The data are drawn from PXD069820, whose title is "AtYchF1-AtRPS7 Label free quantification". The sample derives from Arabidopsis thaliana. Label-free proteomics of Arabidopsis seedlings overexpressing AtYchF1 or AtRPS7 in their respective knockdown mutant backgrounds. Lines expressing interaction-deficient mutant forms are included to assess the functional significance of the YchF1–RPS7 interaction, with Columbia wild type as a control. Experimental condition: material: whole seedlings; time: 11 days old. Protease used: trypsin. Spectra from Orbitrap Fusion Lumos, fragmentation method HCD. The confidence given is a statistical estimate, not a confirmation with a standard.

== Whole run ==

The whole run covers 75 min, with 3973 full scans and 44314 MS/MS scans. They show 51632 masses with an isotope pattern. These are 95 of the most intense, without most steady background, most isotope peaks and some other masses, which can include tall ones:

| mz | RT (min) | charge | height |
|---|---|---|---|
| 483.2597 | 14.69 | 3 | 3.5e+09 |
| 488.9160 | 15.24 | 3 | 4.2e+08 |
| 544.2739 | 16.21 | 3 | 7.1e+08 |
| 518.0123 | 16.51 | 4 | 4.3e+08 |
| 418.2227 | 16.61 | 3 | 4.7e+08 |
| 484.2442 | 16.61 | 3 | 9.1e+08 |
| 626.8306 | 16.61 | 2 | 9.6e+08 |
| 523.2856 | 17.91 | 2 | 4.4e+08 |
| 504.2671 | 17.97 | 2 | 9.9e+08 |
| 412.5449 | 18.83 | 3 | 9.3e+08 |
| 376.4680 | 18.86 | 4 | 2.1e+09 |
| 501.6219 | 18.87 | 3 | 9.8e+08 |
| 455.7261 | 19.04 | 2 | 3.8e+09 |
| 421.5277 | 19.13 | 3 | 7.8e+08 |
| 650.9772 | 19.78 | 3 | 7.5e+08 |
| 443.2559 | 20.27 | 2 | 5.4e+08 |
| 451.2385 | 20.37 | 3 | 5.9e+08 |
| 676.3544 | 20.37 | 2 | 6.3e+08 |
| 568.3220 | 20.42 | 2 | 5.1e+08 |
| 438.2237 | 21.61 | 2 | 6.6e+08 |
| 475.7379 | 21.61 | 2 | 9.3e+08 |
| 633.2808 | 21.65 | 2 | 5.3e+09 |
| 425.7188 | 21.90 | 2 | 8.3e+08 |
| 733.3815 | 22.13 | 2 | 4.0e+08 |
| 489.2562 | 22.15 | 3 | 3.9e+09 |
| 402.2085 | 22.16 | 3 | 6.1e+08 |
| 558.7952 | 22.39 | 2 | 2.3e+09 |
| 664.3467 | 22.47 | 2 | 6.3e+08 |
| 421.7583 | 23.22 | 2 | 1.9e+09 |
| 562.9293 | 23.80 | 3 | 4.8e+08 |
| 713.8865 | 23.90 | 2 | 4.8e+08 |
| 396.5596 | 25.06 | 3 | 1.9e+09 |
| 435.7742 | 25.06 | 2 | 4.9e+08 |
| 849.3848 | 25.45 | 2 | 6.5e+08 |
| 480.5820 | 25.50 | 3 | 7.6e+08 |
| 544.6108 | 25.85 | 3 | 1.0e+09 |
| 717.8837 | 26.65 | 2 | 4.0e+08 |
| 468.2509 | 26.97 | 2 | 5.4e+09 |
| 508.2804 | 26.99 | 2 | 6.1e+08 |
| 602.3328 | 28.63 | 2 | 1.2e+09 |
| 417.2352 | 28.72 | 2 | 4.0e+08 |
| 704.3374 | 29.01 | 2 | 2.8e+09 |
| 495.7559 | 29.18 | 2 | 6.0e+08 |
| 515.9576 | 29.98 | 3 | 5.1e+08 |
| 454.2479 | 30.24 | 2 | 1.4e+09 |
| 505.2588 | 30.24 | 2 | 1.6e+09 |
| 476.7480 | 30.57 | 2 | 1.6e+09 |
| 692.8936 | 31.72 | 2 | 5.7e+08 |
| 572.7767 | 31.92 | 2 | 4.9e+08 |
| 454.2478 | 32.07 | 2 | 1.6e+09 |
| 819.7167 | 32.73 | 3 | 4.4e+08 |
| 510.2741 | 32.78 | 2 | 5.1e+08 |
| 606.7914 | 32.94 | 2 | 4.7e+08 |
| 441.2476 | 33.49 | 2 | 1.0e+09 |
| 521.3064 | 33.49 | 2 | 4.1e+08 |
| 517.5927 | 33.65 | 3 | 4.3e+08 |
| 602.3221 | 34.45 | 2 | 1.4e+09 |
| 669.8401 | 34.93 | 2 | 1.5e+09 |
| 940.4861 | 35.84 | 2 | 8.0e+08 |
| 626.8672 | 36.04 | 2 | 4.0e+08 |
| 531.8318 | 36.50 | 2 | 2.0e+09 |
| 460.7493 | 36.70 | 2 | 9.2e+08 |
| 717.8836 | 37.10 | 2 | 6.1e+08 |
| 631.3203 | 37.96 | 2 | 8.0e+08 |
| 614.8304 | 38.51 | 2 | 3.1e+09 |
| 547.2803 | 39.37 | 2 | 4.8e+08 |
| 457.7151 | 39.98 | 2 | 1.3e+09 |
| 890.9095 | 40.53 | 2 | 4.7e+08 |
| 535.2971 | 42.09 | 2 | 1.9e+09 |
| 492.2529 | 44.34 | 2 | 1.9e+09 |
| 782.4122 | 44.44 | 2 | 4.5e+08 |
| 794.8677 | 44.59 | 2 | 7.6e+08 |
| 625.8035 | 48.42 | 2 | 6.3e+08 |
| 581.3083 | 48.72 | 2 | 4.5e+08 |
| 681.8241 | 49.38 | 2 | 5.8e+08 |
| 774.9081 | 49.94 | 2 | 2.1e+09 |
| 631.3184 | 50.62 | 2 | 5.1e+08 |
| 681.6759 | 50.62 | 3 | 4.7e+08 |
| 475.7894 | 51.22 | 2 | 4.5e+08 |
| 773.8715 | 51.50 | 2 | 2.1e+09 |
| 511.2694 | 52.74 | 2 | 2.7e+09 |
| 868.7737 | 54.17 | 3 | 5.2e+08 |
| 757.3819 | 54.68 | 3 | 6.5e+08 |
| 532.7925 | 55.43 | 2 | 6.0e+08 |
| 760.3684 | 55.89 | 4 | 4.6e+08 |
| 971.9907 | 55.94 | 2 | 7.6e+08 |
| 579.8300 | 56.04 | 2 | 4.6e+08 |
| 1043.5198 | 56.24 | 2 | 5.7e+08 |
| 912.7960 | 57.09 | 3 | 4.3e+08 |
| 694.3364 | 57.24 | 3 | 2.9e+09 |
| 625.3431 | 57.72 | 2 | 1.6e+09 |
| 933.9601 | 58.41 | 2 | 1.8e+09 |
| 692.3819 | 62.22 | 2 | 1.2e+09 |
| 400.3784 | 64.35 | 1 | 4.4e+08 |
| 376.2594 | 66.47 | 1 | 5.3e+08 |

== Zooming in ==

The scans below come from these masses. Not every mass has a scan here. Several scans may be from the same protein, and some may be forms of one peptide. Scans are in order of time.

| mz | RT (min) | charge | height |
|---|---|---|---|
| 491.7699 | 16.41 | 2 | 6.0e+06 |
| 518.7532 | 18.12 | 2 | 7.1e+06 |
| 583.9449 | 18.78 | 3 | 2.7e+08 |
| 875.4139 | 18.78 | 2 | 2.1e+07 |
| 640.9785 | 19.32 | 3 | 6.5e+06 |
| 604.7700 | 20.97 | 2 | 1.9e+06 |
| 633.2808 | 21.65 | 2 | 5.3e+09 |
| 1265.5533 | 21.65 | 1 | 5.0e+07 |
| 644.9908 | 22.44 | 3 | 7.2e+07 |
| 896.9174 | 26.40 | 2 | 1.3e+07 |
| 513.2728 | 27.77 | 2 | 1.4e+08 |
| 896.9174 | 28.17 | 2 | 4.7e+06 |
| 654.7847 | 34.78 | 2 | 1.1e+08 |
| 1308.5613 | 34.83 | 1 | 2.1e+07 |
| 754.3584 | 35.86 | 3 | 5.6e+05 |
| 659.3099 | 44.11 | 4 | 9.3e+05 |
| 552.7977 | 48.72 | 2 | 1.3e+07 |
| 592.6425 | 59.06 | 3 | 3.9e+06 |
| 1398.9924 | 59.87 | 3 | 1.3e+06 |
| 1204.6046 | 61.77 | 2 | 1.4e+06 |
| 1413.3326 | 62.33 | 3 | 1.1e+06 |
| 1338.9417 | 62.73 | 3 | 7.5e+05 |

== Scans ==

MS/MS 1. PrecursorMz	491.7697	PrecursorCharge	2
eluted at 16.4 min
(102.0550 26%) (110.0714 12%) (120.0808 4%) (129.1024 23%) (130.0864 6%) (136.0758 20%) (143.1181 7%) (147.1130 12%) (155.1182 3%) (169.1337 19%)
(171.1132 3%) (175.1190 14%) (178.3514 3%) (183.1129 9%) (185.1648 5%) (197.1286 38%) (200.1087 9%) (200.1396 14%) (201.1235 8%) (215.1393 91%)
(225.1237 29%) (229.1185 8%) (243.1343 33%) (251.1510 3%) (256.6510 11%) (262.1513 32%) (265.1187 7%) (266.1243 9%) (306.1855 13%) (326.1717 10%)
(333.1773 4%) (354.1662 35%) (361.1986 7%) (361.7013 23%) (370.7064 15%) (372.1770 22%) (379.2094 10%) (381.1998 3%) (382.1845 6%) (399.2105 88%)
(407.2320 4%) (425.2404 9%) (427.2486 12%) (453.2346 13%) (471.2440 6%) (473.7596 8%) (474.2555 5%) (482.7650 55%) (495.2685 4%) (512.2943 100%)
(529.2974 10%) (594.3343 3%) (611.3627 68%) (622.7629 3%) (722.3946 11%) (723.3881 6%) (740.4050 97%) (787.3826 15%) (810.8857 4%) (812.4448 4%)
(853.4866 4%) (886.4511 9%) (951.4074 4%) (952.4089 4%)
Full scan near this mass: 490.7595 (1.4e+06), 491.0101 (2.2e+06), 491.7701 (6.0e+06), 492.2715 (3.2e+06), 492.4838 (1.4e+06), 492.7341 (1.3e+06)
Potential peptides:
  ELEVIHSR (confidence 0.99)
Fragment assignments: 102.0550: a1; 110.0714: imm. H; 175.1190: y1; 201.1235: int(EV-CO); 215.1393: a2; 225.1237: b2-H2O; 229.1185: int(EV); 243.1343: b2; 251.1510: int(IH); 256.6510: y4²⁺; 262.1513: y2; 306.1855: y5²⁺; 354.1662: b3-H2O; 361.1986: b6²⁺; 361.7013: y6-H2O²⁺; 370.7064: y6²⁺; 372.1770: b3; 381.1998: y3-H2O; 382.1845: y3-NH3; 399.2105: y3; 427.2486: y7²⁺; 453.2346: b4-H2O; 471.2440: b4; 482.7650: precursor-H2O²⁺; 495.2685: y4-NH3; 512.2943: y4; 594.3343: y5-NH3; 611.3627: y5; 722.3946: y6-H2O; 740.4050: y6; 853.4866: y7

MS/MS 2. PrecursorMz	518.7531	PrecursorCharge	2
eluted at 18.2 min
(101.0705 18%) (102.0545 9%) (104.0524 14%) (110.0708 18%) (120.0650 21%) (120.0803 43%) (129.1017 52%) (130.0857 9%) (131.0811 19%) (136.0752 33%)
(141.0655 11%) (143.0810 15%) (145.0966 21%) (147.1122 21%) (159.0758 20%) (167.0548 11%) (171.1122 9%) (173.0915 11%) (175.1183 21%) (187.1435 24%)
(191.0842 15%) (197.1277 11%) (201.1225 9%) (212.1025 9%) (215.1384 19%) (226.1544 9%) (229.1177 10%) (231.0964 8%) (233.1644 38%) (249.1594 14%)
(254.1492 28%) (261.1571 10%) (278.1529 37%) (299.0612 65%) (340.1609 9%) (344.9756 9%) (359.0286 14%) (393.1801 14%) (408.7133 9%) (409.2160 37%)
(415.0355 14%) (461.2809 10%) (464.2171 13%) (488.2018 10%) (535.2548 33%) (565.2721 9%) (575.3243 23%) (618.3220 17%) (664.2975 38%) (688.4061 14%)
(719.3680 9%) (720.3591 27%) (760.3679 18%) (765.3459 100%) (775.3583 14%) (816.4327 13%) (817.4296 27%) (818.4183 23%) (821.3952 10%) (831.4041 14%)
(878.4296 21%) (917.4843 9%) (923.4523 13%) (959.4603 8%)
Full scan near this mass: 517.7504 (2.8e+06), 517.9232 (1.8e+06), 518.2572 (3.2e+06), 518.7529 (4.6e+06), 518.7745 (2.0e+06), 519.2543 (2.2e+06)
Potential peptides:
  GTITEAADMK (confidence 0.99)
Fragment assignments: 102.0545: imm. E; 104.0524: imm. M; 129.1017: y1-H2O; 130.0857: y1-NH3; 131.0811: a2; 141.0655: b2-H2O; 147.1122: y1; 159.0758: b2; 254.1492: b3-H2O; 278.1529: y2; 393.1801: y3; 464.2171: y4; 535.2548: y5; 664.2975: y6; 765.3459: y7; 878.4296: y8

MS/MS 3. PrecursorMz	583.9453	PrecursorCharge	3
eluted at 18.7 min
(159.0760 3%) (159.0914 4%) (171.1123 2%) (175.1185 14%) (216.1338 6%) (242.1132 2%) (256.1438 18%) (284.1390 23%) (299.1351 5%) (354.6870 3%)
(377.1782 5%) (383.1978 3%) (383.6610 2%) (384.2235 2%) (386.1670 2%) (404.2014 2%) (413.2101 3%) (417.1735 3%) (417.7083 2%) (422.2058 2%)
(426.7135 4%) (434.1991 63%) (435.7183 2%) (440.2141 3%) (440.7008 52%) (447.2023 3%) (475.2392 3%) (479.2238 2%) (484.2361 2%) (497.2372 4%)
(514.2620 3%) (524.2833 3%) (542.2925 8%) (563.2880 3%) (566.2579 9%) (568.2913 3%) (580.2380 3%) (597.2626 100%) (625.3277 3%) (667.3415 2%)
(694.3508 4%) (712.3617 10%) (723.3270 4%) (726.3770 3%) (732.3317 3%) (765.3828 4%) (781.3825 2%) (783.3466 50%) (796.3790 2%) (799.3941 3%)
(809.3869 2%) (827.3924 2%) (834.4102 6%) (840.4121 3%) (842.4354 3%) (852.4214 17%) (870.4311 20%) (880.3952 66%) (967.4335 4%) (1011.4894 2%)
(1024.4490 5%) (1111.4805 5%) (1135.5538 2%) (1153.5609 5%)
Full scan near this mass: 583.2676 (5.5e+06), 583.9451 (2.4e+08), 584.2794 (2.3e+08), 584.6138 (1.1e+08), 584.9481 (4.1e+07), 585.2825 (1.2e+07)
Potential peptides:
  ASKPTGPSGSPWYGSDR (confidence 0.99)
Fragment assignments: 159.0760: b2; 159.0914: imm. W; 175.1185: y1; 216.1338: int(SK); 242.1132: int(GPS); 256.1438: int(PW-CO); 284.1390: int(PW); 299.1351: y5²⁺; 354.6870: b8-H2O²⁺; 377.1782: y3; 383.1978: b9-H2O²⁺; 383.6610: y6-NH3²⁺; 384.2235: b4; 417.1735: y4-NH3; 426.7135: b10-H2O²⁺; 434.1991: y4; 435.7183: b10²⁺; 440.2141: int(PTGPS); 440.7008: y7²⁺; 447.2023: int(PWY); 475.2392: b11-H2O²⁺; 497.2372: int(PTGPSG); 524.2833: b6-H2O; 542.2925: b6; 580.2380: y5-NH3; 597.2626: y5; 723.3270: y14-H2O²⁺; 726.3770: b8; 732.3317: y14²⁺; 765.3828: b9-H2O; 783.3466: y6; 796.3790: y15²⁺; 842.4354: a10; 852.4214: b10-H2O; 870.4311: b10; 880.3952: y7; 967.4335: y8; 1024.4490: y9; 1111.4805: y10; 1135.5538: b12-H2O; 1153.5609: b12

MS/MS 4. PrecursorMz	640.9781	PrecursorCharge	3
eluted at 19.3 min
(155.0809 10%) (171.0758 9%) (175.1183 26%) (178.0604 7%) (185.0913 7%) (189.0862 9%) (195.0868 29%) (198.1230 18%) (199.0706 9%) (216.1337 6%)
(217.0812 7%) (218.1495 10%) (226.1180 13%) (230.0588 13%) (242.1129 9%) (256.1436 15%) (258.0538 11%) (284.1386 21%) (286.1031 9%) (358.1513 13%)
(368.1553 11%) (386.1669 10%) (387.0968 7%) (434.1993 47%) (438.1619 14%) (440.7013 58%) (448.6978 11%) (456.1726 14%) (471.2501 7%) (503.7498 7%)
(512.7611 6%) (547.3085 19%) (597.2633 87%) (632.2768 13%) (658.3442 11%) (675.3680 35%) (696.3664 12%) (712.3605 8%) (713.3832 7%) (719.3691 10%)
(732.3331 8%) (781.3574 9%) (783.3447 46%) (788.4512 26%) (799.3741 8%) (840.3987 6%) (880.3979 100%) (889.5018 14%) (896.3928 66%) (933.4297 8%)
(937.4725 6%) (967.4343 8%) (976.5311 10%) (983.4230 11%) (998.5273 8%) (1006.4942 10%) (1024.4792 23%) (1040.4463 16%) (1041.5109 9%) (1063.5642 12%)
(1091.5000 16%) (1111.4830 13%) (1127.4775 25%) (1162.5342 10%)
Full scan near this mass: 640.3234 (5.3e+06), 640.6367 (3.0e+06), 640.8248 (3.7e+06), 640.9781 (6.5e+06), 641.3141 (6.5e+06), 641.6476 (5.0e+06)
Relative to scan 3, this peptide measures about 171.10 Da heavier. Shared peaks include that scan's y4, y5, y6, y7, y7²⁺, y8, y10 and y14²⁺.
Potential peptides:
  [Carbamyl]-KASKPTGPSGSPWYGSDR (confidence 0.70)
  K[Carbamyl]ASKPTGPSGSPWYGSDR (confidence 0.15)
  KASK[Carbamyl]PTGPSGSPWYGSDR (confidence 0.05)
Too few site-determining ions to place the modification firmly.
Fragment assignments (top candidate): 175.1183: y1; 226.1180: b2-NH3; 242.1129: int(GPS); 434.1993: y4; 440.7013: y7²⁺; 512.7611: b11-NH3²⁺; 597.2633: y5; 696.3664: b7-NH3; 732.3331: y14²⁺; 783.3447: y6; 880.3979: y7; 937.4725: b10-NH3; 967.4343: y8; 1111.4830: y10

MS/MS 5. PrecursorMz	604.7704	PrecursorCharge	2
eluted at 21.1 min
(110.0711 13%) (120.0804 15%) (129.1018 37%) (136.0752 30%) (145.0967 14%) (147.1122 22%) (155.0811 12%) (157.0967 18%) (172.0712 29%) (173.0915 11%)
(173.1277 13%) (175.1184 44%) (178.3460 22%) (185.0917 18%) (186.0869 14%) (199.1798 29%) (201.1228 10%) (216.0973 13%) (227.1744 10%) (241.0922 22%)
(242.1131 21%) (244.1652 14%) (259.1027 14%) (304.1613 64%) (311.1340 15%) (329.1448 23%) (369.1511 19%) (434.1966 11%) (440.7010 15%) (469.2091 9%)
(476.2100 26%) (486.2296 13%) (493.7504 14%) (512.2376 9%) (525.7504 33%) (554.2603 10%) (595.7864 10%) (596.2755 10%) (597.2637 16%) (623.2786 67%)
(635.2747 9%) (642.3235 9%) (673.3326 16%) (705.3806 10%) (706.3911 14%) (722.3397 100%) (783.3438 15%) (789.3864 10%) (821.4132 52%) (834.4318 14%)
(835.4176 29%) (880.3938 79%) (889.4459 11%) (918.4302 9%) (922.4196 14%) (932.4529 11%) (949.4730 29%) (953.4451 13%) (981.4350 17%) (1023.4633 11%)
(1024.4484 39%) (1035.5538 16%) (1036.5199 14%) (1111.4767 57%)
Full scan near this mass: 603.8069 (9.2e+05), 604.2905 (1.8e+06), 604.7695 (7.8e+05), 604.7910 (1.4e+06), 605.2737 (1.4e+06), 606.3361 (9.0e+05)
Compared with scan 3, this peptide measures about 541.29 Da lighter. Shared peaks include scan 3's y1, y4, y5, y6, y7, y7²⁺, y9 and y10. Moved by the same mass: that scan's b8 to 185.0917 (b2 here), b10 to 329.1448 (b4 here).
Potential peptides:
  PSGSPWYGSDR (confidence 0.99)
Fragment assignments: 136.0752: imm. Y; 157.0967: a2; 175.1184: y1; 185.0917: b2; 242.1131: b3; 311.1340: b4-H2O; 329.1448: b4; 434.1966: y4; 440.7010: y7²⁺; 597.2637: y5; 783.3438: y6; 880.3938: y7; 1024.4484: y9; 1111.4767: y10

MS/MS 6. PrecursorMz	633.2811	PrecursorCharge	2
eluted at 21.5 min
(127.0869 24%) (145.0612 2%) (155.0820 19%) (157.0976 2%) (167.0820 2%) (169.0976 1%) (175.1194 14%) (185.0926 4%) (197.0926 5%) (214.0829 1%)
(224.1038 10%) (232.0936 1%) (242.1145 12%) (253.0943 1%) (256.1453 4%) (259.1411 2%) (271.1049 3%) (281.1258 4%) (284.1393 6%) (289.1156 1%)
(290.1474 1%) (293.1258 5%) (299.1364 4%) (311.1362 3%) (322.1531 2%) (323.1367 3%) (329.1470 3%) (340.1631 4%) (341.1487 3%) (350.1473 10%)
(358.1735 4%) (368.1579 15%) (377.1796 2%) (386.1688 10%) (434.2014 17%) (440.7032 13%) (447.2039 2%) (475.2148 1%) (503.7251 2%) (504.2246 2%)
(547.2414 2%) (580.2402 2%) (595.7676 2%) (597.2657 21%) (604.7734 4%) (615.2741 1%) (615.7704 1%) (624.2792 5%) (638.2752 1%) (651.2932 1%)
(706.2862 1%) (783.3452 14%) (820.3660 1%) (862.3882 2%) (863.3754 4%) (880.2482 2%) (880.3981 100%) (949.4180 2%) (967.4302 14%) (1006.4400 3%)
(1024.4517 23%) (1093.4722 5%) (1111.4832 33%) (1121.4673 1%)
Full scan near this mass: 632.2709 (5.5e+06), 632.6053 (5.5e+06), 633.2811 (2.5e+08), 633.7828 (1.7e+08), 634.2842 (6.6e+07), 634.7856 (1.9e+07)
Against scan 5, this peptide measures about 57.02 Da heavier. Shared peaks include that scan's y1, y4, y5, y6, y7, y7²⁺, y9 and y10. Moved by the same mass: scan 5's b2 to 242.1145 (b3 here), b3 to 299.1364 (b4 here), b4 to 386.1688 (b5 here).
Potential peptides:
  GPSGSPWYGSDR (confidence 0.99)
Fragment assignments: 127.0869: a2; 145.0612: int(SG); 155.0820: b2; 157.0976: int(PS-CO); 167.0820: int(PS-H2O); 175.1194: y1; 185.0926: int(PS); 214.0829: int(SGS-H2O); 224.1038: b3-H2O; 232.0936: int(SGS); 242.1145: b3; 256.1453: int(PW-CO); 281.1258: b4-H2O; 284.1393: int(PW); 290.1474: y2; 299.1364: b4; 329.1470: int(PSGS); 358.1735: a5; 368.1579: b5-H2O; 377.1796: y3; 386.1688: b5; 434.2014: y4; 440.7032: y7²⁺; 447.2039: int(PWY); 475.2148: y8-H2O²⁺; 503.7251: y9-H2O²⁺; 504.2246: int(PWYG); 547.2414: y10-H2O²⁺; 580.2402: y5-NH3; 595.7676: y11-H2O²⁺; 597.2657: y5; 604.7734: y11²⁺; 624.2792: precursor-H2O²⁺; 651.2932: b7-H2O; 706.2862: int(PWYGSD); 783.3452: y6; 862.3882: y7-H2O; 863.3754: y7-NH3; 880.3981: y7; 949.4180: y8-H2O; 967.4302: y8; 1006.4400: y9-H2O; 1024.4517: y9; 1093.4722: y10-H2O; 1111.4832: y10

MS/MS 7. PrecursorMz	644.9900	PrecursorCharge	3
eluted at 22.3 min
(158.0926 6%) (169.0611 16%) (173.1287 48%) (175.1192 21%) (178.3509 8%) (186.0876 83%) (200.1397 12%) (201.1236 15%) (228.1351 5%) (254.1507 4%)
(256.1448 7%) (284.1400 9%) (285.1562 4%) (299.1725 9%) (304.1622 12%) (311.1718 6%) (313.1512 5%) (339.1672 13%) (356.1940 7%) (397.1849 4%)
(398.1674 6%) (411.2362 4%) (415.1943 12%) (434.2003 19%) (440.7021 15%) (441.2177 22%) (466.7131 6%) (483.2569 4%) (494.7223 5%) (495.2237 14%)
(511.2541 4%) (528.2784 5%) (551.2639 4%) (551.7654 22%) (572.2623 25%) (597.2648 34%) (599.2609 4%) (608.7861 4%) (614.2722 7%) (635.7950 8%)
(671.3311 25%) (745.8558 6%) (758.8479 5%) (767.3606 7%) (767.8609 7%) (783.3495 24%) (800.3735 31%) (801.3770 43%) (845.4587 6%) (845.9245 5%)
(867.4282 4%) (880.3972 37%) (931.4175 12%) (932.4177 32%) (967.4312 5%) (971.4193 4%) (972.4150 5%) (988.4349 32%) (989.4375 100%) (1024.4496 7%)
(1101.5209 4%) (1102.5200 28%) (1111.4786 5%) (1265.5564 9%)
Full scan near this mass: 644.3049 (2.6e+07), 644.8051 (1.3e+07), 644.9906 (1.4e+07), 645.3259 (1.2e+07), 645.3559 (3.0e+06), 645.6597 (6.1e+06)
Against scan 6, the neutral mass is about 667.40 Da heavier. The peaks in common include scan 6's y4, y5, y6, y7, y7²⁺, y8, y9 and y10.
Potential peptides:
  TVAK[Carbamyl]PKGPSGSPWYGSDR (confidence 0.55)
  TVAKPK[Carbamyl]GPSGSPWYGSDR (confidence 0.30)
  none of these (confidence 0.15)
Too few site-determining ions to place the modification firmly.
Fragment assignments (top candidate): 158.0926: y1-NH3; 173.1287: a2; 175.1192: y1; 201.1236: b2; 254.1507: b3-H2O; 434.2003: y4; 440.7021: y7²⁺; 597.2648: y5; 745.8558: y14²⁺; 783.3495: y6; 880.3972: y7; 967.4312: y8; 1024.4496: y9; 1111.4786: y10; 1265.5564: y12

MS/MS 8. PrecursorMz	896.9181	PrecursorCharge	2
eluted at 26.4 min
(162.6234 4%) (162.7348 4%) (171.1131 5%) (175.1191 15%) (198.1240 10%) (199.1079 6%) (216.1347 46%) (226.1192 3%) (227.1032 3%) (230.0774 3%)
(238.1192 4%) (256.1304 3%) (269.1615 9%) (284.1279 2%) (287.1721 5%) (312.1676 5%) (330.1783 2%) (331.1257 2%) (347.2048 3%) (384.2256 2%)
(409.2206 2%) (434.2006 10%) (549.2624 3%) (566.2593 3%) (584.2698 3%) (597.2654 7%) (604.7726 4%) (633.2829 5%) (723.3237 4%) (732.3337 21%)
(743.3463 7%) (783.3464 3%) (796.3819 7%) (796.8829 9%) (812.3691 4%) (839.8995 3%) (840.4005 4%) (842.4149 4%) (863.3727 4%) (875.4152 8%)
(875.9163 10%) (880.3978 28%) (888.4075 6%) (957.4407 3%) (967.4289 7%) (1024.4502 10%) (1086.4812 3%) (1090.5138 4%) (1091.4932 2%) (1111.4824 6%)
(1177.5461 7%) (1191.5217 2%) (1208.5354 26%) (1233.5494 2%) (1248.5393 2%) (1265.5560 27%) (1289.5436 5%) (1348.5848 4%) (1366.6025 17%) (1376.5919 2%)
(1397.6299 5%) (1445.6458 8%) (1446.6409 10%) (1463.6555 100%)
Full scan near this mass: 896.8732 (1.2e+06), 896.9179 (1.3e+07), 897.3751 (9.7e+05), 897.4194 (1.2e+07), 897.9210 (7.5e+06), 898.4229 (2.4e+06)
Compared with scan 3, this peptide measures about 43.01 Da heavier. Recurring here: that scan's y5, y6, y7, y8, y9, y10, y14²⁺ and y15²⁺.
Potential peptides:
  [Carbamyl]-ASKPTGPSGSPWYGSDR (confidence 0.85)
  none of these (confidence 0.15)
Fragment assignments: 171.1131: int(PT-CO); 175.1191: y1; 198.1240: int(SK-H2O); 199.1079: int(PT); 216.1347: int(SK); 238.1192: int(PTG-H2O); 256.1304: int(PTG); 312.1676: b3-H2O; 330.1783: b3; 384.2256: int(KPTG); 409.2206: b4-H2O; 434.2006: y4; 597.2654: y5; 604.7726: y11²⁺; 633.2829: y12²⁺; 723.3237: y14-H2O²⁺; 732.3337: y14²⁺; 743.3463: b15-H2O²⁺; 783.3464: y6; 796.3819: y15²⁺; 796.8829: y15²⁺ isotope; 839.8995: y16²⁺; 840.4005: y16²⁺ isotope; 863.3727: y7-NH3; 880.3978: y7; 888.4075: precursor-NH3²⁺; 967.4289: y8; 1024.4502: y9; 1111.4824: y10; 1208.5354: y11; 1248.5393: y12-NH3; 1265.5560: y12; 1348.5848: y13-H2O; 1366.6025: y13; 1445.6458: y14-H2O; 1446.6409: y14-NH3; 1463.6555: y14

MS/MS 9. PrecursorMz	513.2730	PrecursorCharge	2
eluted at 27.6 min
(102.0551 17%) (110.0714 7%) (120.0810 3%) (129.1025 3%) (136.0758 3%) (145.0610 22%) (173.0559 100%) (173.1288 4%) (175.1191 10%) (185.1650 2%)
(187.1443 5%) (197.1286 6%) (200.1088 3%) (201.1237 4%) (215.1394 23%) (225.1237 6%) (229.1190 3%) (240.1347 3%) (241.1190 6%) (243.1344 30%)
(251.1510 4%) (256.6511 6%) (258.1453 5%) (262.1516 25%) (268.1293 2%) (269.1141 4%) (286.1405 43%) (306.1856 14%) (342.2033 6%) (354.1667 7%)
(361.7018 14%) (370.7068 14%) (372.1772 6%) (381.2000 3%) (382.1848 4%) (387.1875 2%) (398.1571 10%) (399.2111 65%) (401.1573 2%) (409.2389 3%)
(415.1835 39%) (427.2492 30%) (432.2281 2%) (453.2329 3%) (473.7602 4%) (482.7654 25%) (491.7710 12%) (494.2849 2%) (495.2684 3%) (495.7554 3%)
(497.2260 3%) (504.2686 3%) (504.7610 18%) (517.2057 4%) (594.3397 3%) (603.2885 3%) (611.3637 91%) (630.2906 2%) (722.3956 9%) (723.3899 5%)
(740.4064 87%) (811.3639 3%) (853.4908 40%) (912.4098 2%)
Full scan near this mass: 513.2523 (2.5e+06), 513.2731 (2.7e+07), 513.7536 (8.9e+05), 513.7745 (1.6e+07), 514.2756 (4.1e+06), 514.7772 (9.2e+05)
Compared with scan 1, the neutral mass is about 43.01 Da heavier. The peaks in common include that scan's y3, y4²⁺, y5, y5²⁺, y6, y6²⁺, y7 and y7²⁺. Moved by the same mass: that scan's b2 to 286.1405, b3 to 415.1835.
Potential peptides:
  [Carbamyl]-ELEVIHSR (confidence 0.90)
Fragment assignments: 102.0551: imm. E; 110.0714: imm. H; 145.0610: a1; 173.0559: b1; 175.1191: y1; 201.1237: int(EV-CO); 215.1394: int(LE-CO); 225.1237: int(LE-H2O); 229.1190: int(EV); 243.1344: int(LE); 251.1510: int(IH); 256.6511: y4²⁺; 258.1453: a2; 262.1516: y2; 268.1293: b2-H2O; 286.1405: b2; 306.1856: y5²⁺; 342.2033: int(LEV); 361.7018: y6-H2O²⁺; 370.7068: y6²⁺; 381.2000: y3-H2O; 382.1848: y3-NH3; 387.1875: a3; 399.2111: y3; 415.1835: b3; 427.2492: y7²⁺; 494.2849: y4-H2O; 495.2684: y4-NH3; 504.2686: precursor-H2O²⁺; 504.7610: precursor-NH3²⁺; 594.3397: y5-NH3; 611.3637: y5; 722.3956: y6-H2O; 740.4064: y6; 853.4908: y7

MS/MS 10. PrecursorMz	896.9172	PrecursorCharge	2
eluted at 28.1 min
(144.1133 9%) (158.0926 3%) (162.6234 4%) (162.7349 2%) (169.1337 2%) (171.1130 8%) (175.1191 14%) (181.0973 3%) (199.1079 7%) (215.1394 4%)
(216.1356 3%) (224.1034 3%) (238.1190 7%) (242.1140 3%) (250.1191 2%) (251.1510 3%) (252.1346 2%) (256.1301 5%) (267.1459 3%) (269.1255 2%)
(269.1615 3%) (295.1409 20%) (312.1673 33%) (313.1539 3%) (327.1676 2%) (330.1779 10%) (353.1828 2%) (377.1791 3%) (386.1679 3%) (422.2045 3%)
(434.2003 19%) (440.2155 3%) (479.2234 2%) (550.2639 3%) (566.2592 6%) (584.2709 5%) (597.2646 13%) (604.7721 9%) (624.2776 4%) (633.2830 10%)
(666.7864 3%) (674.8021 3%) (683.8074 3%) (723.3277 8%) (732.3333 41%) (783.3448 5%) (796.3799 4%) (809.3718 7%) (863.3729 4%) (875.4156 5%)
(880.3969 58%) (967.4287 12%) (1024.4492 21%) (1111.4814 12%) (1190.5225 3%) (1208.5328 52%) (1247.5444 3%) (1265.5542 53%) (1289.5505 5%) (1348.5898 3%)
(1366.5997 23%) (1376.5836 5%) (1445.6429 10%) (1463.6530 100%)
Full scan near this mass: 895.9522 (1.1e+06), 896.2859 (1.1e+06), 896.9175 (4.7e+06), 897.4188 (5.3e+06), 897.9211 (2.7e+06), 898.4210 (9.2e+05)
The same precursor as scan 8, but 2 min later. A modification may sit on another residue here, which would move the fragments between the two sites. The peaks in common include scan 8's y10, y11, y11²⁺, y12, y12²⁺, y13, y14 and y14²⁺.
Potential peptides:
  ASK[Carbamyl]PTGPSGSPWYGSDR (confidence 0.60)
  [Carbamyl]-ASKPTGPSGSPWYGSDR (confidence 0.25)
Too few site-determining ions to place the modification firmly.
Fragment assignments (top candidate): 158.0926: y1-NH3; 171.1130: int(PT-CO); 175.1191: y1; 181.0973: int(PT-H2O); 199.1079: int(PT); 224.1034: int(GPS-H2O); 238.1190: int(PTG-H2O); 242.1140: int(GPS); 256.1301: int(PTG); 269.1615: int(K[Carbamyl]P); 312.1673: b3-H2O; 313.1539: b3-NH3; 330.1779: b3; 353.1828: int(PTGP); 377.1791: y3; 434.2003: y4; 440.2155: int(PTGPS); 597.2646: y5; 604.7721: y11²⁺; 624.2776: y12-H2O²⁺; 633.2830: y12²⁺; 674.8021: y13-H2O²⁺; 683.8074: y13²⁺; 723.3277: y14-H2O²⁺; 732.3333: y14²⁺; 783.3448: y6; 863.3729: y7-NH3; 880.3969: y7; 967.4287: y8; 1024.4492: y9; 1111.4814: y10; 1190.5225: y11-H2O; 1208.5328: y11; 1247.5444: y12-H2O; 1265.5542: y12; 1348.5898: y13-H2O; 1366.5997: y13; 1445.6429: y14-H2O; 1463.6530: y14

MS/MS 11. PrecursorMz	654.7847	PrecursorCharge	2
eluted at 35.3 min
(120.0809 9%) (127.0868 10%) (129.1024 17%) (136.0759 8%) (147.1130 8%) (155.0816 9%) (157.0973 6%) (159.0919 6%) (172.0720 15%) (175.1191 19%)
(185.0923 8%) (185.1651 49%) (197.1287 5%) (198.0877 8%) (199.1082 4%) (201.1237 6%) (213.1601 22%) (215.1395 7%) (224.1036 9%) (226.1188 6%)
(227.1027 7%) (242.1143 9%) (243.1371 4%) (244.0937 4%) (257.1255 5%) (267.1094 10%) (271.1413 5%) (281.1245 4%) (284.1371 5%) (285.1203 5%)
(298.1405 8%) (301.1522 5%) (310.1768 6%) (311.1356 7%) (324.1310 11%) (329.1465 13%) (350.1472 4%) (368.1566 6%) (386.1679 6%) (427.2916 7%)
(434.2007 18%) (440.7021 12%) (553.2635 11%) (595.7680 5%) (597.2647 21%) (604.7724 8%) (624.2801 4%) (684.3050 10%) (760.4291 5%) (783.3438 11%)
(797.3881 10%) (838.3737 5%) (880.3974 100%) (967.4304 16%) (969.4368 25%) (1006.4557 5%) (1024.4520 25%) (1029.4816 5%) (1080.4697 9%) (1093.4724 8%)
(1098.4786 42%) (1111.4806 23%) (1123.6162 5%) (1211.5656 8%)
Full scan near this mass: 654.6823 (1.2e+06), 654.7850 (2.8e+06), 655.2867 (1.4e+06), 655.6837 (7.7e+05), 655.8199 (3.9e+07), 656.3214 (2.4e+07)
Relative to scan 6, the neutral mass is about 43.01 Da heavier. Shared peaks include that scan's y5, y6, y7, y7²⁺, y8, y9, y10 and y11²⁺. Moved by the same mass: scan 6's b2 to 198.0877, b3 to 285.1203.
Potential peptides:
  [Carbamyl]-GPSGSPWYGSDR (confidence 0.85)
  none of these (confidence 0.15)
Fragment assignments: 136.0759: imm. Y; 157.0973: int(PS-CO); 159.0919: imm. W; 175.1191: y1; 185.0923: int(PS); 198.0877: b2; 224.1036: int(PSG-H2O); 242.1143: int(PSG); 257.1255: a3; 267.1094: b3-H2O; 285.1203: b3; 324.1310: b4-H2O; 329.1465: int(PSGS); 434.2007: y4; 440.7021: y7²⁺; 595.7680: y11-H2O²⁺; 597.2647: y5; 604.7724: y11²⁺; 783.3438: y6; 880.3974: y7; 967.4304: y8; 1024.4520: y9; 1093.4724: y10-H2O; 1111.4806: y10

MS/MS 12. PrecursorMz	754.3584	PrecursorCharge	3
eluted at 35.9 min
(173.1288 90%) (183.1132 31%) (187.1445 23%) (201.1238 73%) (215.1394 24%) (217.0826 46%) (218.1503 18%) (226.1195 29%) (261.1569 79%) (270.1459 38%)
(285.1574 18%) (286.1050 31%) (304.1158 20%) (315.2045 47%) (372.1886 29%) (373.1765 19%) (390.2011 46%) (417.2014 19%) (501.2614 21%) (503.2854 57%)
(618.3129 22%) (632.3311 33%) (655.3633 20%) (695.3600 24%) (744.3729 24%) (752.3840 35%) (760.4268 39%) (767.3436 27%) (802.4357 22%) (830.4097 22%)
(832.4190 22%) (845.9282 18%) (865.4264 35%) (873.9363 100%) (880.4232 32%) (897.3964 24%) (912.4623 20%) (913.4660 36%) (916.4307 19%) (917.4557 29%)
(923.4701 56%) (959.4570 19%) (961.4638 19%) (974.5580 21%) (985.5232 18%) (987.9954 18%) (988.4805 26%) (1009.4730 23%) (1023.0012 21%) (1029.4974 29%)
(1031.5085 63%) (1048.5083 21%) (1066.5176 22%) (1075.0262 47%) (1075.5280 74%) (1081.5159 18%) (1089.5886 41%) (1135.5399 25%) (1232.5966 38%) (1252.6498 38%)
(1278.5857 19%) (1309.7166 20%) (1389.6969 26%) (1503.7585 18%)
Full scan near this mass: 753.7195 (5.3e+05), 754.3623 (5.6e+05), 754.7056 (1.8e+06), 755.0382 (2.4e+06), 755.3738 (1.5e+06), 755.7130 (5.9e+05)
Potential peptides:
  DKGKEEDNLPSMDALDINEK (confidence 0.90)
Fragment assignments: 226.1195: b2-H2O; 372.1886: y3-H2O; 373.1765: y3-NH3; 390.2011: y3; 503.2854: y4; 618.3129: y5; 802.4357: y7; 917.4557: y8; 1009.4730: y18²⁺; 1029.4974: b9; 1048.5083: y9; 1135.5399: y10; 1232.5966: y11
Probably co-isolated: LSSEVGWNHYDTIKELENK (3+), giving 201.1238: b2; 261.1569: y2; 417.2014: b4; 632.3311: y5; 760.4268: y6; 974.5580: y8; 1089.5886: y9; 1252.6498: y10; 1503.7585: y12

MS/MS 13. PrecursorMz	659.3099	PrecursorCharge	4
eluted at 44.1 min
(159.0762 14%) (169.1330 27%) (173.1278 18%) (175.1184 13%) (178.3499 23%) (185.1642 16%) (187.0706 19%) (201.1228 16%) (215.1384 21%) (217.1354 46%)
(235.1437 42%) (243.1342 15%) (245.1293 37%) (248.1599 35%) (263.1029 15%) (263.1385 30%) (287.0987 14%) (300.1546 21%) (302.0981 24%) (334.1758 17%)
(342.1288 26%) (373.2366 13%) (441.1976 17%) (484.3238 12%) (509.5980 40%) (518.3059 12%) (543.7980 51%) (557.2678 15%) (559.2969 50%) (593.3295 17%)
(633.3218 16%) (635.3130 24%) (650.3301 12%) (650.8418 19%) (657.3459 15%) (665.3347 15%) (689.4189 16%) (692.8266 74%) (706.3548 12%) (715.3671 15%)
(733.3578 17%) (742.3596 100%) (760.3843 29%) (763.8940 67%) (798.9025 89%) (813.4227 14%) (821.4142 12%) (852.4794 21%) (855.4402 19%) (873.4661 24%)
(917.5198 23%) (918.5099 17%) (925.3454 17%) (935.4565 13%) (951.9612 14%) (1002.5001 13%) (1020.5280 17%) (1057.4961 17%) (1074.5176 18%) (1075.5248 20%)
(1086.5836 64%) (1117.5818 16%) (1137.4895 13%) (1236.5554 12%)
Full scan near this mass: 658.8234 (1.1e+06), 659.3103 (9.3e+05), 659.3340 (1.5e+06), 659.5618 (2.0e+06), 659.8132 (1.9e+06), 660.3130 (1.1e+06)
Potential peptides:
  LMFEDEC[Carbamidomethyl]ILVDENDRVVGHDTK (confidence 0.90)
Fragment assignments: 217.1354: a2; 245.1293: b2; 248.1599: y2; 557.2678: y5; 635.3130: y11²⁺; 692.8266: y12²⁺; 733.3578: y13-H2O²⁺; 742.3596: y13²⁺; 798.9025: y14²⁺; 855.4402: y15²⁺; 925.3454: b7; 935.4565: y16²⁺; 1057.4961: y18²⁺

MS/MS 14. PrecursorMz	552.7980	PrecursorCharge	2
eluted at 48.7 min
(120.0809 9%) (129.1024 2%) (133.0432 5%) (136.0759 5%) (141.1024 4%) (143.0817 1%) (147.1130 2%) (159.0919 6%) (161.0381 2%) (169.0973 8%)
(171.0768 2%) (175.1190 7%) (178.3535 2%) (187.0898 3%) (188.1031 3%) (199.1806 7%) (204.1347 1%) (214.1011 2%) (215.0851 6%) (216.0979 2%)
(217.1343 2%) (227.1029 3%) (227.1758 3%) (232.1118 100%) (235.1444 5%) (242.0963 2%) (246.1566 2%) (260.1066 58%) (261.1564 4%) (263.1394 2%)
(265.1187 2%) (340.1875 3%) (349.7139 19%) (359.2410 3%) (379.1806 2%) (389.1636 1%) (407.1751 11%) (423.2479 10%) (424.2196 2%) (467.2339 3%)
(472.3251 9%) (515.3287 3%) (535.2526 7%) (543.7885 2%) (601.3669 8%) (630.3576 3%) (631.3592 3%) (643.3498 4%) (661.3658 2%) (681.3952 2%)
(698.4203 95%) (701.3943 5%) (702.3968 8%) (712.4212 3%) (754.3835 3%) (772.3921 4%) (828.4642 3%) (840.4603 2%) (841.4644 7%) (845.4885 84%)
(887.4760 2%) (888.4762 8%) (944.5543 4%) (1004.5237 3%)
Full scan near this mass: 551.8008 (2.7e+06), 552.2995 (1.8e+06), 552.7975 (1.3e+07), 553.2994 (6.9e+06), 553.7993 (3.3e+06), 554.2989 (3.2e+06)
Potential peptides:
  C[Carbamidomethyl]VFPELLAR (confidence 0.99)
Fragment assignments: 120.0809: imm. F; 133.0432: a1; 175.1190: y1; 199.1806: int(LL-CO); 227.1029: int(PE); 227.1758: int(LL); 232.1118: a2; 242.0963: b2-H2O; 246.1566: y2; 260.1066: b2; 340.1875: int(PEL); 349.7139: y6²⁺; 359.2410: y3; 379.1806: a3; 389.1636: b3-H2O; 407.1751: b3; 423.2479: y7²⁺; 472.3251: y4; 543.7885: precursor-H2O²⁺; 601.3669: y5; 681.3952: y6-NH3; 698.4203: y6; 828.4642: y7-NH3; 845.4885: y7; 944.5543: y8

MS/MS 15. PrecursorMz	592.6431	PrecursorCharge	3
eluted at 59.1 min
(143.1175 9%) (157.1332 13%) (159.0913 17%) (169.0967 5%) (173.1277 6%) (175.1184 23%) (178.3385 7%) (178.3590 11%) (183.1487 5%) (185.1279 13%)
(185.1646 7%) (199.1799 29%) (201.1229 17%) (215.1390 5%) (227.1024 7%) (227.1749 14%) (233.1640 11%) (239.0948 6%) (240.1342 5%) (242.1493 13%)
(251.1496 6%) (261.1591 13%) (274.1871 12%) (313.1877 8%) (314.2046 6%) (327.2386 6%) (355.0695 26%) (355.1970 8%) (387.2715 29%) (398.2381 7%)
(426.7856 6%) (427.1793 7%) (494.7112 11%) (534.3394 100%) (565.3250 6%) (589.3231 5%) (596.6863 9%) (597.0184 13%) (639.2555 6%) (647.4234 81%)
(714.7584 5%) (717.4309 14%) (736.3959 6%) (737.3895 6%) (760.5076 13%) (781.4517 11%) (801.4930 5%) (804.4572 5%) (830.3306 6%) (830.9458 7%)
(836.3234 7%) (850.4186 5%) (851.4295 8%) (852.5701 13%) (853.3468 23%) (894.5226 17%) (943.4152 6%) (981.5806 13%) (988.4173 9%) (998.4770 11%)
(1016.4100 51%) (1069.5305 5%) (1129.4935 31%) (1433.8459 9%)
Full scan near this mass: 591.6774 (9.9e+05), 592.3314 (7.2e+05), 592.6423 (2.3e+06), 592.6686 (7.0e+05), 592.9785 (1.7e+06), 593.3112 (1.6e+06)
Potential peptides:
  WGEHEVDYLLFIVR (confidence 0.99)
Fragment assignments: 159.0913: imm. W; 175.1184: y1; 199.1799: int(LL-CO); 227.1749: int(LL); 233.1640: int(LF-CO); 261.1591: int(LF); 274.1871: y2; 387.2715: y3; 427.1793: b7²⁺; 534.3394: y4; 639.2555: b5; 647.4234: y5; 760.5076: y6; 853.3468: b7; 988.4173: a8; 1016.4100: b8; 1129.4935: b9

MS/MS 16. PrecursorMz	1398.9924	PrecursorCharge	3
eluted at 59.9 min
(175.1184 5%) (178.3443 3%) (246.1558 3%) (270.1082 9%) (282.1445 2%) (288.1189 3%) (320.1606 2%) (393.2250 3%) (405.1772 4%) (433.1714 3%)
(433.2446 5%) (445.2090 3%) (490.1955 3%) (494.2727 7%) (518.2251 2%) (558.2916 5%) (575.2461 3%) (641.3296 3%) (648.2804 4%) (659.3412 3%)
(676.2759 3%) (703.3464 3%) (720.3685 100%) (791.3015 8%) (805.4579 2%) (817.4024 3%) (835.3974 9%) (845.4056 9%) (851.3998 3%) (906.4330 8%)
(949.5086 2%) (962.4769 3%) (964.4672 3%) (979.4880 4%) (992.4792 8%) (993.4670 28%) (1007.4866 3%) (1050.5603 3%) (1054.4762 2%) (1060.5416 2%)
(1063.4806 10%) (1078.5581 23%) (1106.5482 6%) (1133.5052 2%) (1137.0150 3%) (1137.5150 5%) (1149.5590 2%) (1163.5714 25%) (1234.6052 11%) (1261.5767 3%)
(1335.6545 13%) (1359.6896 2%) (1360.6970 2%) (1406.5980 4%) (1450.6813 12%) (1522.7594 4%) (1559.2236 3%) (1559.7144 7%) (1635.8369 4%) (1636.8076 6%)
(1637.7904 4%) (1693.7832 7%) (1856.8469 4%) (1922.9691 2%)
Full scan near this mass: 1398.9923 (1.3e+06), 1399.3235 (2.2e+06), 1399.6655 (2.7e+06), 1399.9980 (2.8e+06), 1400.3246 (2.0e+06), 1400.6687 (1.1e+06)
Potential peptides:
  VKYLGPFSGEPPSYLTGEFPGDYGWDTAGLSADPETFAR (confidence 0.99)
Fragment assignments: 175.1184: y1; 246.1558: y2; 270.1082: int(PGD); 282.1445: int(PPS); 288.1189: int(TGE); 320.1606: int(TFA); 393.2250: y3; 433.1714: int(PGDY); 445.2090: y8-NH3²⁺; 490.1955: int(PGDYG); 494.2727: y4; 518.2251: int(PFSGE); 558.2916: int(PPSYL); 659.3412: int(PPSYLT); 676.2759: int(PGDYGW); 703.3464: y6-NH3; 720.3685: y6; 805.4579: b7; 835.3974: y7; 906.4330: y8; 949.5086: b9; 993.4670: y9; 1050.5603: a10; 1054.4762: y20-H2O²⁺; 1060.5416: b10-H2O; 1063.4806: y20²⁺; 1078.5581: b10; 1106.5482: y10; 1137.0150: y21²⁺; 1137.5150: y21²⁺ isotope; 1163.5714: y11; 1234.6052: y12; 1335.6545: y13; 1359.6896: b13; 1360.6970: b13 isotope; 1450.6813: y14; 1522.7594: b14; 1559.2236: y29²⁺; 1559.7144: y29²⁺ isotope; 1635.8369: b15; 1693.7832: y16; 1856.8469: y17; 1922.9691: b18

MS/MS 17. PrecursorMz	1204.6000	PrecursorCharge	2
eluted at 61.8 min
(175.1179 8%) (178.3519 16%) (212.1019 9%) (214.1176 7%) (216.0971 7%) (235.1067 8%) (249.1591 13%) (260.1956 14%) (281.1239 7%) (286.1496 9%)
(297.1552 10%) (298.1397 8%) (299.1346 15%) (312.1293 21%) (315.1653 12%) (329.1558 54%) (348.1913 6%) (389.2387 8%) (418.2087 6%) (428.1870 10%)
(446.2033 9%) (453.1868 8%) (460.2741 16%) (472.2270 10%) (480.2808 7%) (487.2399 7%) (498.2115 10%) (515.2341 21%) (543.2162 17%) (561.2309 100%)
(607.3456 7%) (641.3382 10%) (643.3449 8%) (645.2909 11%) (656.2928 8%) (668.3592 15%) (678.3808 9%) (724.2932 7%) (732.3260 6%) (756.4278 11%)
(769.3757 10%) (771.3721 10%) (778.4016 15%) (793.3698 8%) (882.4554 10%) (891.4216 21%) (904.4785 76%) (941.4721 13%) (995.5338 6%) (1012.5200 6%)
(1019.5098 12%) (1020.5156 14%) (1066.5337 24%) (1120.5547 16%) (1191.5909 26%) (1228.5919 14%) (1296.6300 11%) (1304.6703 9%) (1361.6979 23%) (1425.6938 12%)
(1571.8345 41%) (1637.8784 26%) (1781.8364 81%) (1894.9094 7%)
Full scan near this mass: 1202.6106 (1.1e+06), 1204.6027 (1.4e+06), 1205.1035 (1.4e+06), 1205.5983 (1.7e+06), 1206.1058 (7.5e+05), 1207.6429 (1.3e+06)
Potential peptides:
  LYPGGSFDPLGLATDPEAFAELK (confidence 0.90)
Fragment assignments: 212.1019: int(PGG); 249.1591: a2; 260.1956: y2; 298.1397: int(PEA); 299.1346: int(PGGS); 389.2387: y3; 446.2033: int(PGGSF); 460.2741: y4; 561.2309: int(PGGSFD); 607.3456: y5; 645.2909: int(PEAFAE); 678.3808: y6; 904.4785: y8; 1019.5098: y9; 1020.5156: y9 isotope; 1066.5337: y21²⁺; 1120.5547: y10; 1191.5909: y11; 1304.6703: y12; 1361.6979: y13; 1571.8345: y15

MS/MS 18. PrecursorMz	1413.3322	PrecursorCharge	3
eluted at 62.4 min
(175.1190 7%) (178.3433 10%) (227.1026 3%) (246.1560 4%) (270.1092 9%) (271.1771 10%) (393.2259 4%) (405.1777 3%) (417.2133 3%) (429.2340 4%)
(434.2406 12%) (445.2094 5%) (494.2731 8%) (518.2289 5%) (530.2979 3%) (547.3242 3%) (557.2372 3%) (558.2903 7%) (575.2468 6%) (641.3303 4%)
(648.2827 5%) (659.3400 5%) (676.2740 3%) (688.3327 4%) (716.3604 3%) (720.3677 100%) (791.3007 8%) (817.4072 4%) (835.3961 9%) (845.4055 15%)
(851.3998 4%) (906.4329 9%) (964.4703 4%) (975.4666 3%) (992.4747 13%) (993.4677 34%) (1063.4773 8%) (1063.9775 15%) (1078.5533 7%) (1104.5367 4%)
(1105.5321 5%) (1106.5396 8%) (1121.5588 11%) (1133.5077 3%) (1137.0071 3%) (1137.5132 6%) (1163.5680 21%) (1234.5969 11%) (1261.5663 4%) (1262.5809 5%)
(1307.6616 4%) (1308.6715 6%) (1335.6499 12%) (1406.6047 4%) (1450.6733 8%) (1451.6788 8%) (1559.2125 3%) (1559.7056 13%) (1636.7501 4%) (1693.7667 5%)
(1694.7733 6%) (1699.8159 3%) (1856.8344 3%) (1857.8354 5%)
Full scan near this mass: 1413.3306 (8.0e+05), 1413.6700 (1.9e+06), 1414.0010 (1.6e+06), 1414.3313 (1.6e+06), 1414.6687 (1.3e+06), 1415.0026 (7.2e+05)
Potential peptides:
  [Carbamyl]-VKYLGPFSGEPPSYLTGEFPGDYGWDTAGLSADPETFAR (confidence 0.50)
  VK[Carbamyl]YLGPFSGEPPSYLTGEFPGDYGWDTAGLSADPETFAR (confidence 0.40)
Too few site-determining ions to place the modification firmly.
Fragment assignments (top candidate): 175.1190: y1; 227.1026: int(EP); 246.1560: y2; 270.1092: int(PGD); 271.1771: b2; 393.2259: y3; 417.2133: b3-NH3; 434.2406: b3; 445.2094: y8-NH3²⁺; 494.2731: y4; 530.2979: b4-NH3; 547.3242: b4; 558.2903: int(PPSYL); 659.3400: int(PPSYLT); 676.2740: int(PGDYGW); 720.3677: y6; 835.3961: y7; 906.4329: y8; 975.4666: y9-H2O; 993.4677: y9; 1063.4773: y20²⁺; 1063.9775: y20²⁺ isotope; 1104.5367: b10-NH3; 1105.5321: b20²⁺; 1106.5396: y10; 1121.5588: b10; 1137.0071: y21²⁺; 1137.5132: y21²⁺ isotope; 1163.5680: y11; 1234.5969: y12; 1335.6499: y13; 1450.6733: y14; 1451.6788: y14 isotope; 1559.2125: y29²⁺; 1636.7501: y15; 1693.7667: y16; 1694.7733: y16 isotope; 1856.8344: y17; 1857.8354: y17 isotope

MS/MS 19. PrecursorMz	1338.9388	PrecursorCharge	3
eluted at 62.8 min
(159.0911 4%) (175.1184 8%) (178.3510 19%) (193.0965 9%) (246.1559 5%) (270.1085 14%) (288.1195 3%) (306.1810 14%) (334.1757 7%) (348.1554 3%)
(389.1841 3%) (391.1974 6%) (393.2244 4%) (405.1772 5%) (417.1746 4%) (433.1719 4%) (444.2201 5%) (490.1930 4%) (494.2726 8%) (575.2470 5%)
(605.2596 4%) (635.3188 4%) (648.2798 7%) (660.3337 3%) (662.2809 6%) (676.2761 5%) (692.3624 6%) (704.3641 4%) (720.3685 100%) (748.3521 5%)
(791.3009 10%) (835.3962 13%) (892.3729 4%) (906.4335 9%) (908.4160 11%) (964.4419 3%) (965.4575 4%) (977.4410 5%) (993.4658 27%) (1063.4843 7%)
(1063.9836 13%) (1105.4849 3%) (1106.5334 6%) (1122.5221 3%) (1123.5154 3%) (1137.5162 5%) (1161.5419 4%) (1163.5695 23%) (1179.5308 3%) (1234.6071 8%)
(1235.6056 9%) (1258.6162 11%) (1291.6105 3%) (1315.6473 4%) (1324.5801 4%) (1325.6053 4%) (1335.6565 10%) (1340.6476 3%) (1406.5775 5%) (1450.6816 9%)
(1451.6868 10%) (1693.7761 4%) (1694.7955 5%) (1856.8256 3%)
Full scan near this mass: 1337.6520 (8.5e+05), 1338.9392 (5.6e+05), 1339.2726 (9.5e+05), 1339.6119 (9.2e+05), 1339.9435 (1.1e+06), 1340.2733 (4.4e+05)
Potential peptides:
  [Carbamidomethyl]-YLGPFSGESPSYLTGEFPGDYGWDTAGLSADPETFAR (confidence 0.70)
  none of these (confidence 0.30)
Fragment assignments: 159.0911: imm. W; 175.1184: y1; 193.0965: a1; 246.1559: y2; 270.1085: int(PGD); 288.1195: int(TGE); 306.1810: a2; 334.1757: b2; 348.1554: int(PSY); 389.1841: int(GPFS); 391.1974: b3; 393.2244: y3; 417.1746: int(FPGD); 433.1719: int(PGDY); 490.1930: int(PGDYG); 494.2726: y4; 605.2596: int(PFSGES); 635.3188: b5; 676.2761: int(PGDYGW); 720.3685: y6; 835.3962: y7; 906.4335: y8; 908.4160: b8; 977.4410: b9-H2O; 993.4658: y9; 1063.4843: y20²⁺; 1063.9836: y20²⁺ isotope; 1163.5695: y11; 1179.5308: b11; 1234.6071: y12; 1235.6056: y12 isotope; 1324.5801: b12-H2O; 1335.6565: y13; 1450.6816: y14; 1451.6868: y14 isotope; 1693.7761: y16

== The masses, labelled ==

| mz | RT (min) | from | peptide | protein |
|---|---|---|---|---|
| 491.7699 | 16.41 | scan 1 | ELEVIHSR | LHCB1.1 (or a close relative) |
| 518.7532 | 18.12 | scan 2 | GTITEAADMK | IPP1 |
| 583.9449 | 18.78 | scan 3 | ASKPTGPSGSPWYGSDR | a variant or close relative of LHCB1.1 |
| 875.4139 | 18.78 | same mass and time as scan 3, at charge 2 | ASKPTGPSGSPWYGSDR | a variant or close relative of LHCB1.1 |
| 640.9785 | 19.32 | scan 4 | [Carbamyl]-KASKPTGPSGSPWYGSDR (site uncertain) | a variant or close relative of LHCB1.1 |
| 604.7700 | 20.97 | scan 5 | PSGSPWYGSDR | LHCB1.1 (or a close relative) |
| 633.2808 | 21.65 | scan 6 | GPSGSPWYGSDR | LHCB1.1 (or a close relative) |
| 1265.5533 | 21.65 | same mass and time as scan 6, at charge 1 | GPSGSPWYGSDR | LHCB1.1 (or a close relative) |
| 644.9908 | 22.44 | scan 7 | TVAK[Carbamyl]PKGPSGSPWYGSDR (site uncertain) | LHCB1.1 (or a close relative) |
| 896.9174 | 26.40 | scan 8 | [Carbamyl]-ASKPTGPSGSPWYGSDR | a variant or close relative of LHCB1.1 |
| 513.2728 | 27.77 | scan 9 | [Carbamyl]-ELEVIHSR | LHCB1.1 (or a close relative) |
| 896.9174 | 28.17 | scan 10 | ASK[Carbamyl]PTGPSGSPWYGSDR (site uncertain) | a variant or close relative of LHCB1.1 |
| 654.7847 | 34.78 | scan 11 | [Carbamyl]-GPSGSPWYGSDR | LHCB1.1 (or a close relative) |
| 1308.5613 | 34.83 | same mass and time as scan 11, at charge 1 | [Carbamyl]-GPSGSPWYGSDR | LHCB1.1 (or a close relative) |
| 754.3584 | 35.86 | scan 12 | DKGKEEDNLPSMDALDINEK | ATG3 |
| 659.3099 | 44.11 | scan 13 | LMFEDEC[Carbamidomethyl]ILVDENDRVVGHDTK | IPP1 |
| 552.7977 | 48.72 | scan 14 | C[Carbamidomethyl]VFPELLAR | LHCB1.1 (or a close relative) |
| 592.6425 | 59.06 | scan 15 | WGEHEVDYLLFIVR | IPP1 |
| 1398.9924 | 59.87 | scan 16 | VKYLGPFSGEPPSYLTGEFPGDYGWDTAGLSADPETFAR | a variant or close relative of LHCB1.1 |
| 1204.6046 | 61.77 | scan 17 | LYPGGSFDPLGLATDPEAFAELK | LHCB1.1 (or a close relative) |
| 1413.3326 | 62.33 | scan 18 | [Carbamyl]-VKYLGPFSGEPPSYLTGEFPGDYGWDTAGLSADPETFAR (site uncertain) | a variant or close relative of LHCB1.1 |
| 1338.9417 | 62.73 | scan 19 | [Carbamidomethyl]-YLGPFSGESPSYLTGEFPGDYGWDTAGLSADPETFAR (uncertain) | LHCB1.1 (or a close relative), if the peptide is right |

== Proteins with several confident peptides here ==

- Scans 1, 3, 4, 5, 6, 7, 8, 9, 10, 11, 14, 16, 17 and 18: 9 peptides of Chlorophyll a-b binding protein 2, chloroplastic (LHCB1.1, P0CJ48) or of its close relatives. Scan 19 may belong here too.
- Scans 2, 13 and 15: 3 peptides of Isopentenyl-diphosphate Delta-isomerase I, chloroplastic (IPP1, Q38929). These scans cover residues 74-95, 204-217 and 277-286 of its 291 residues.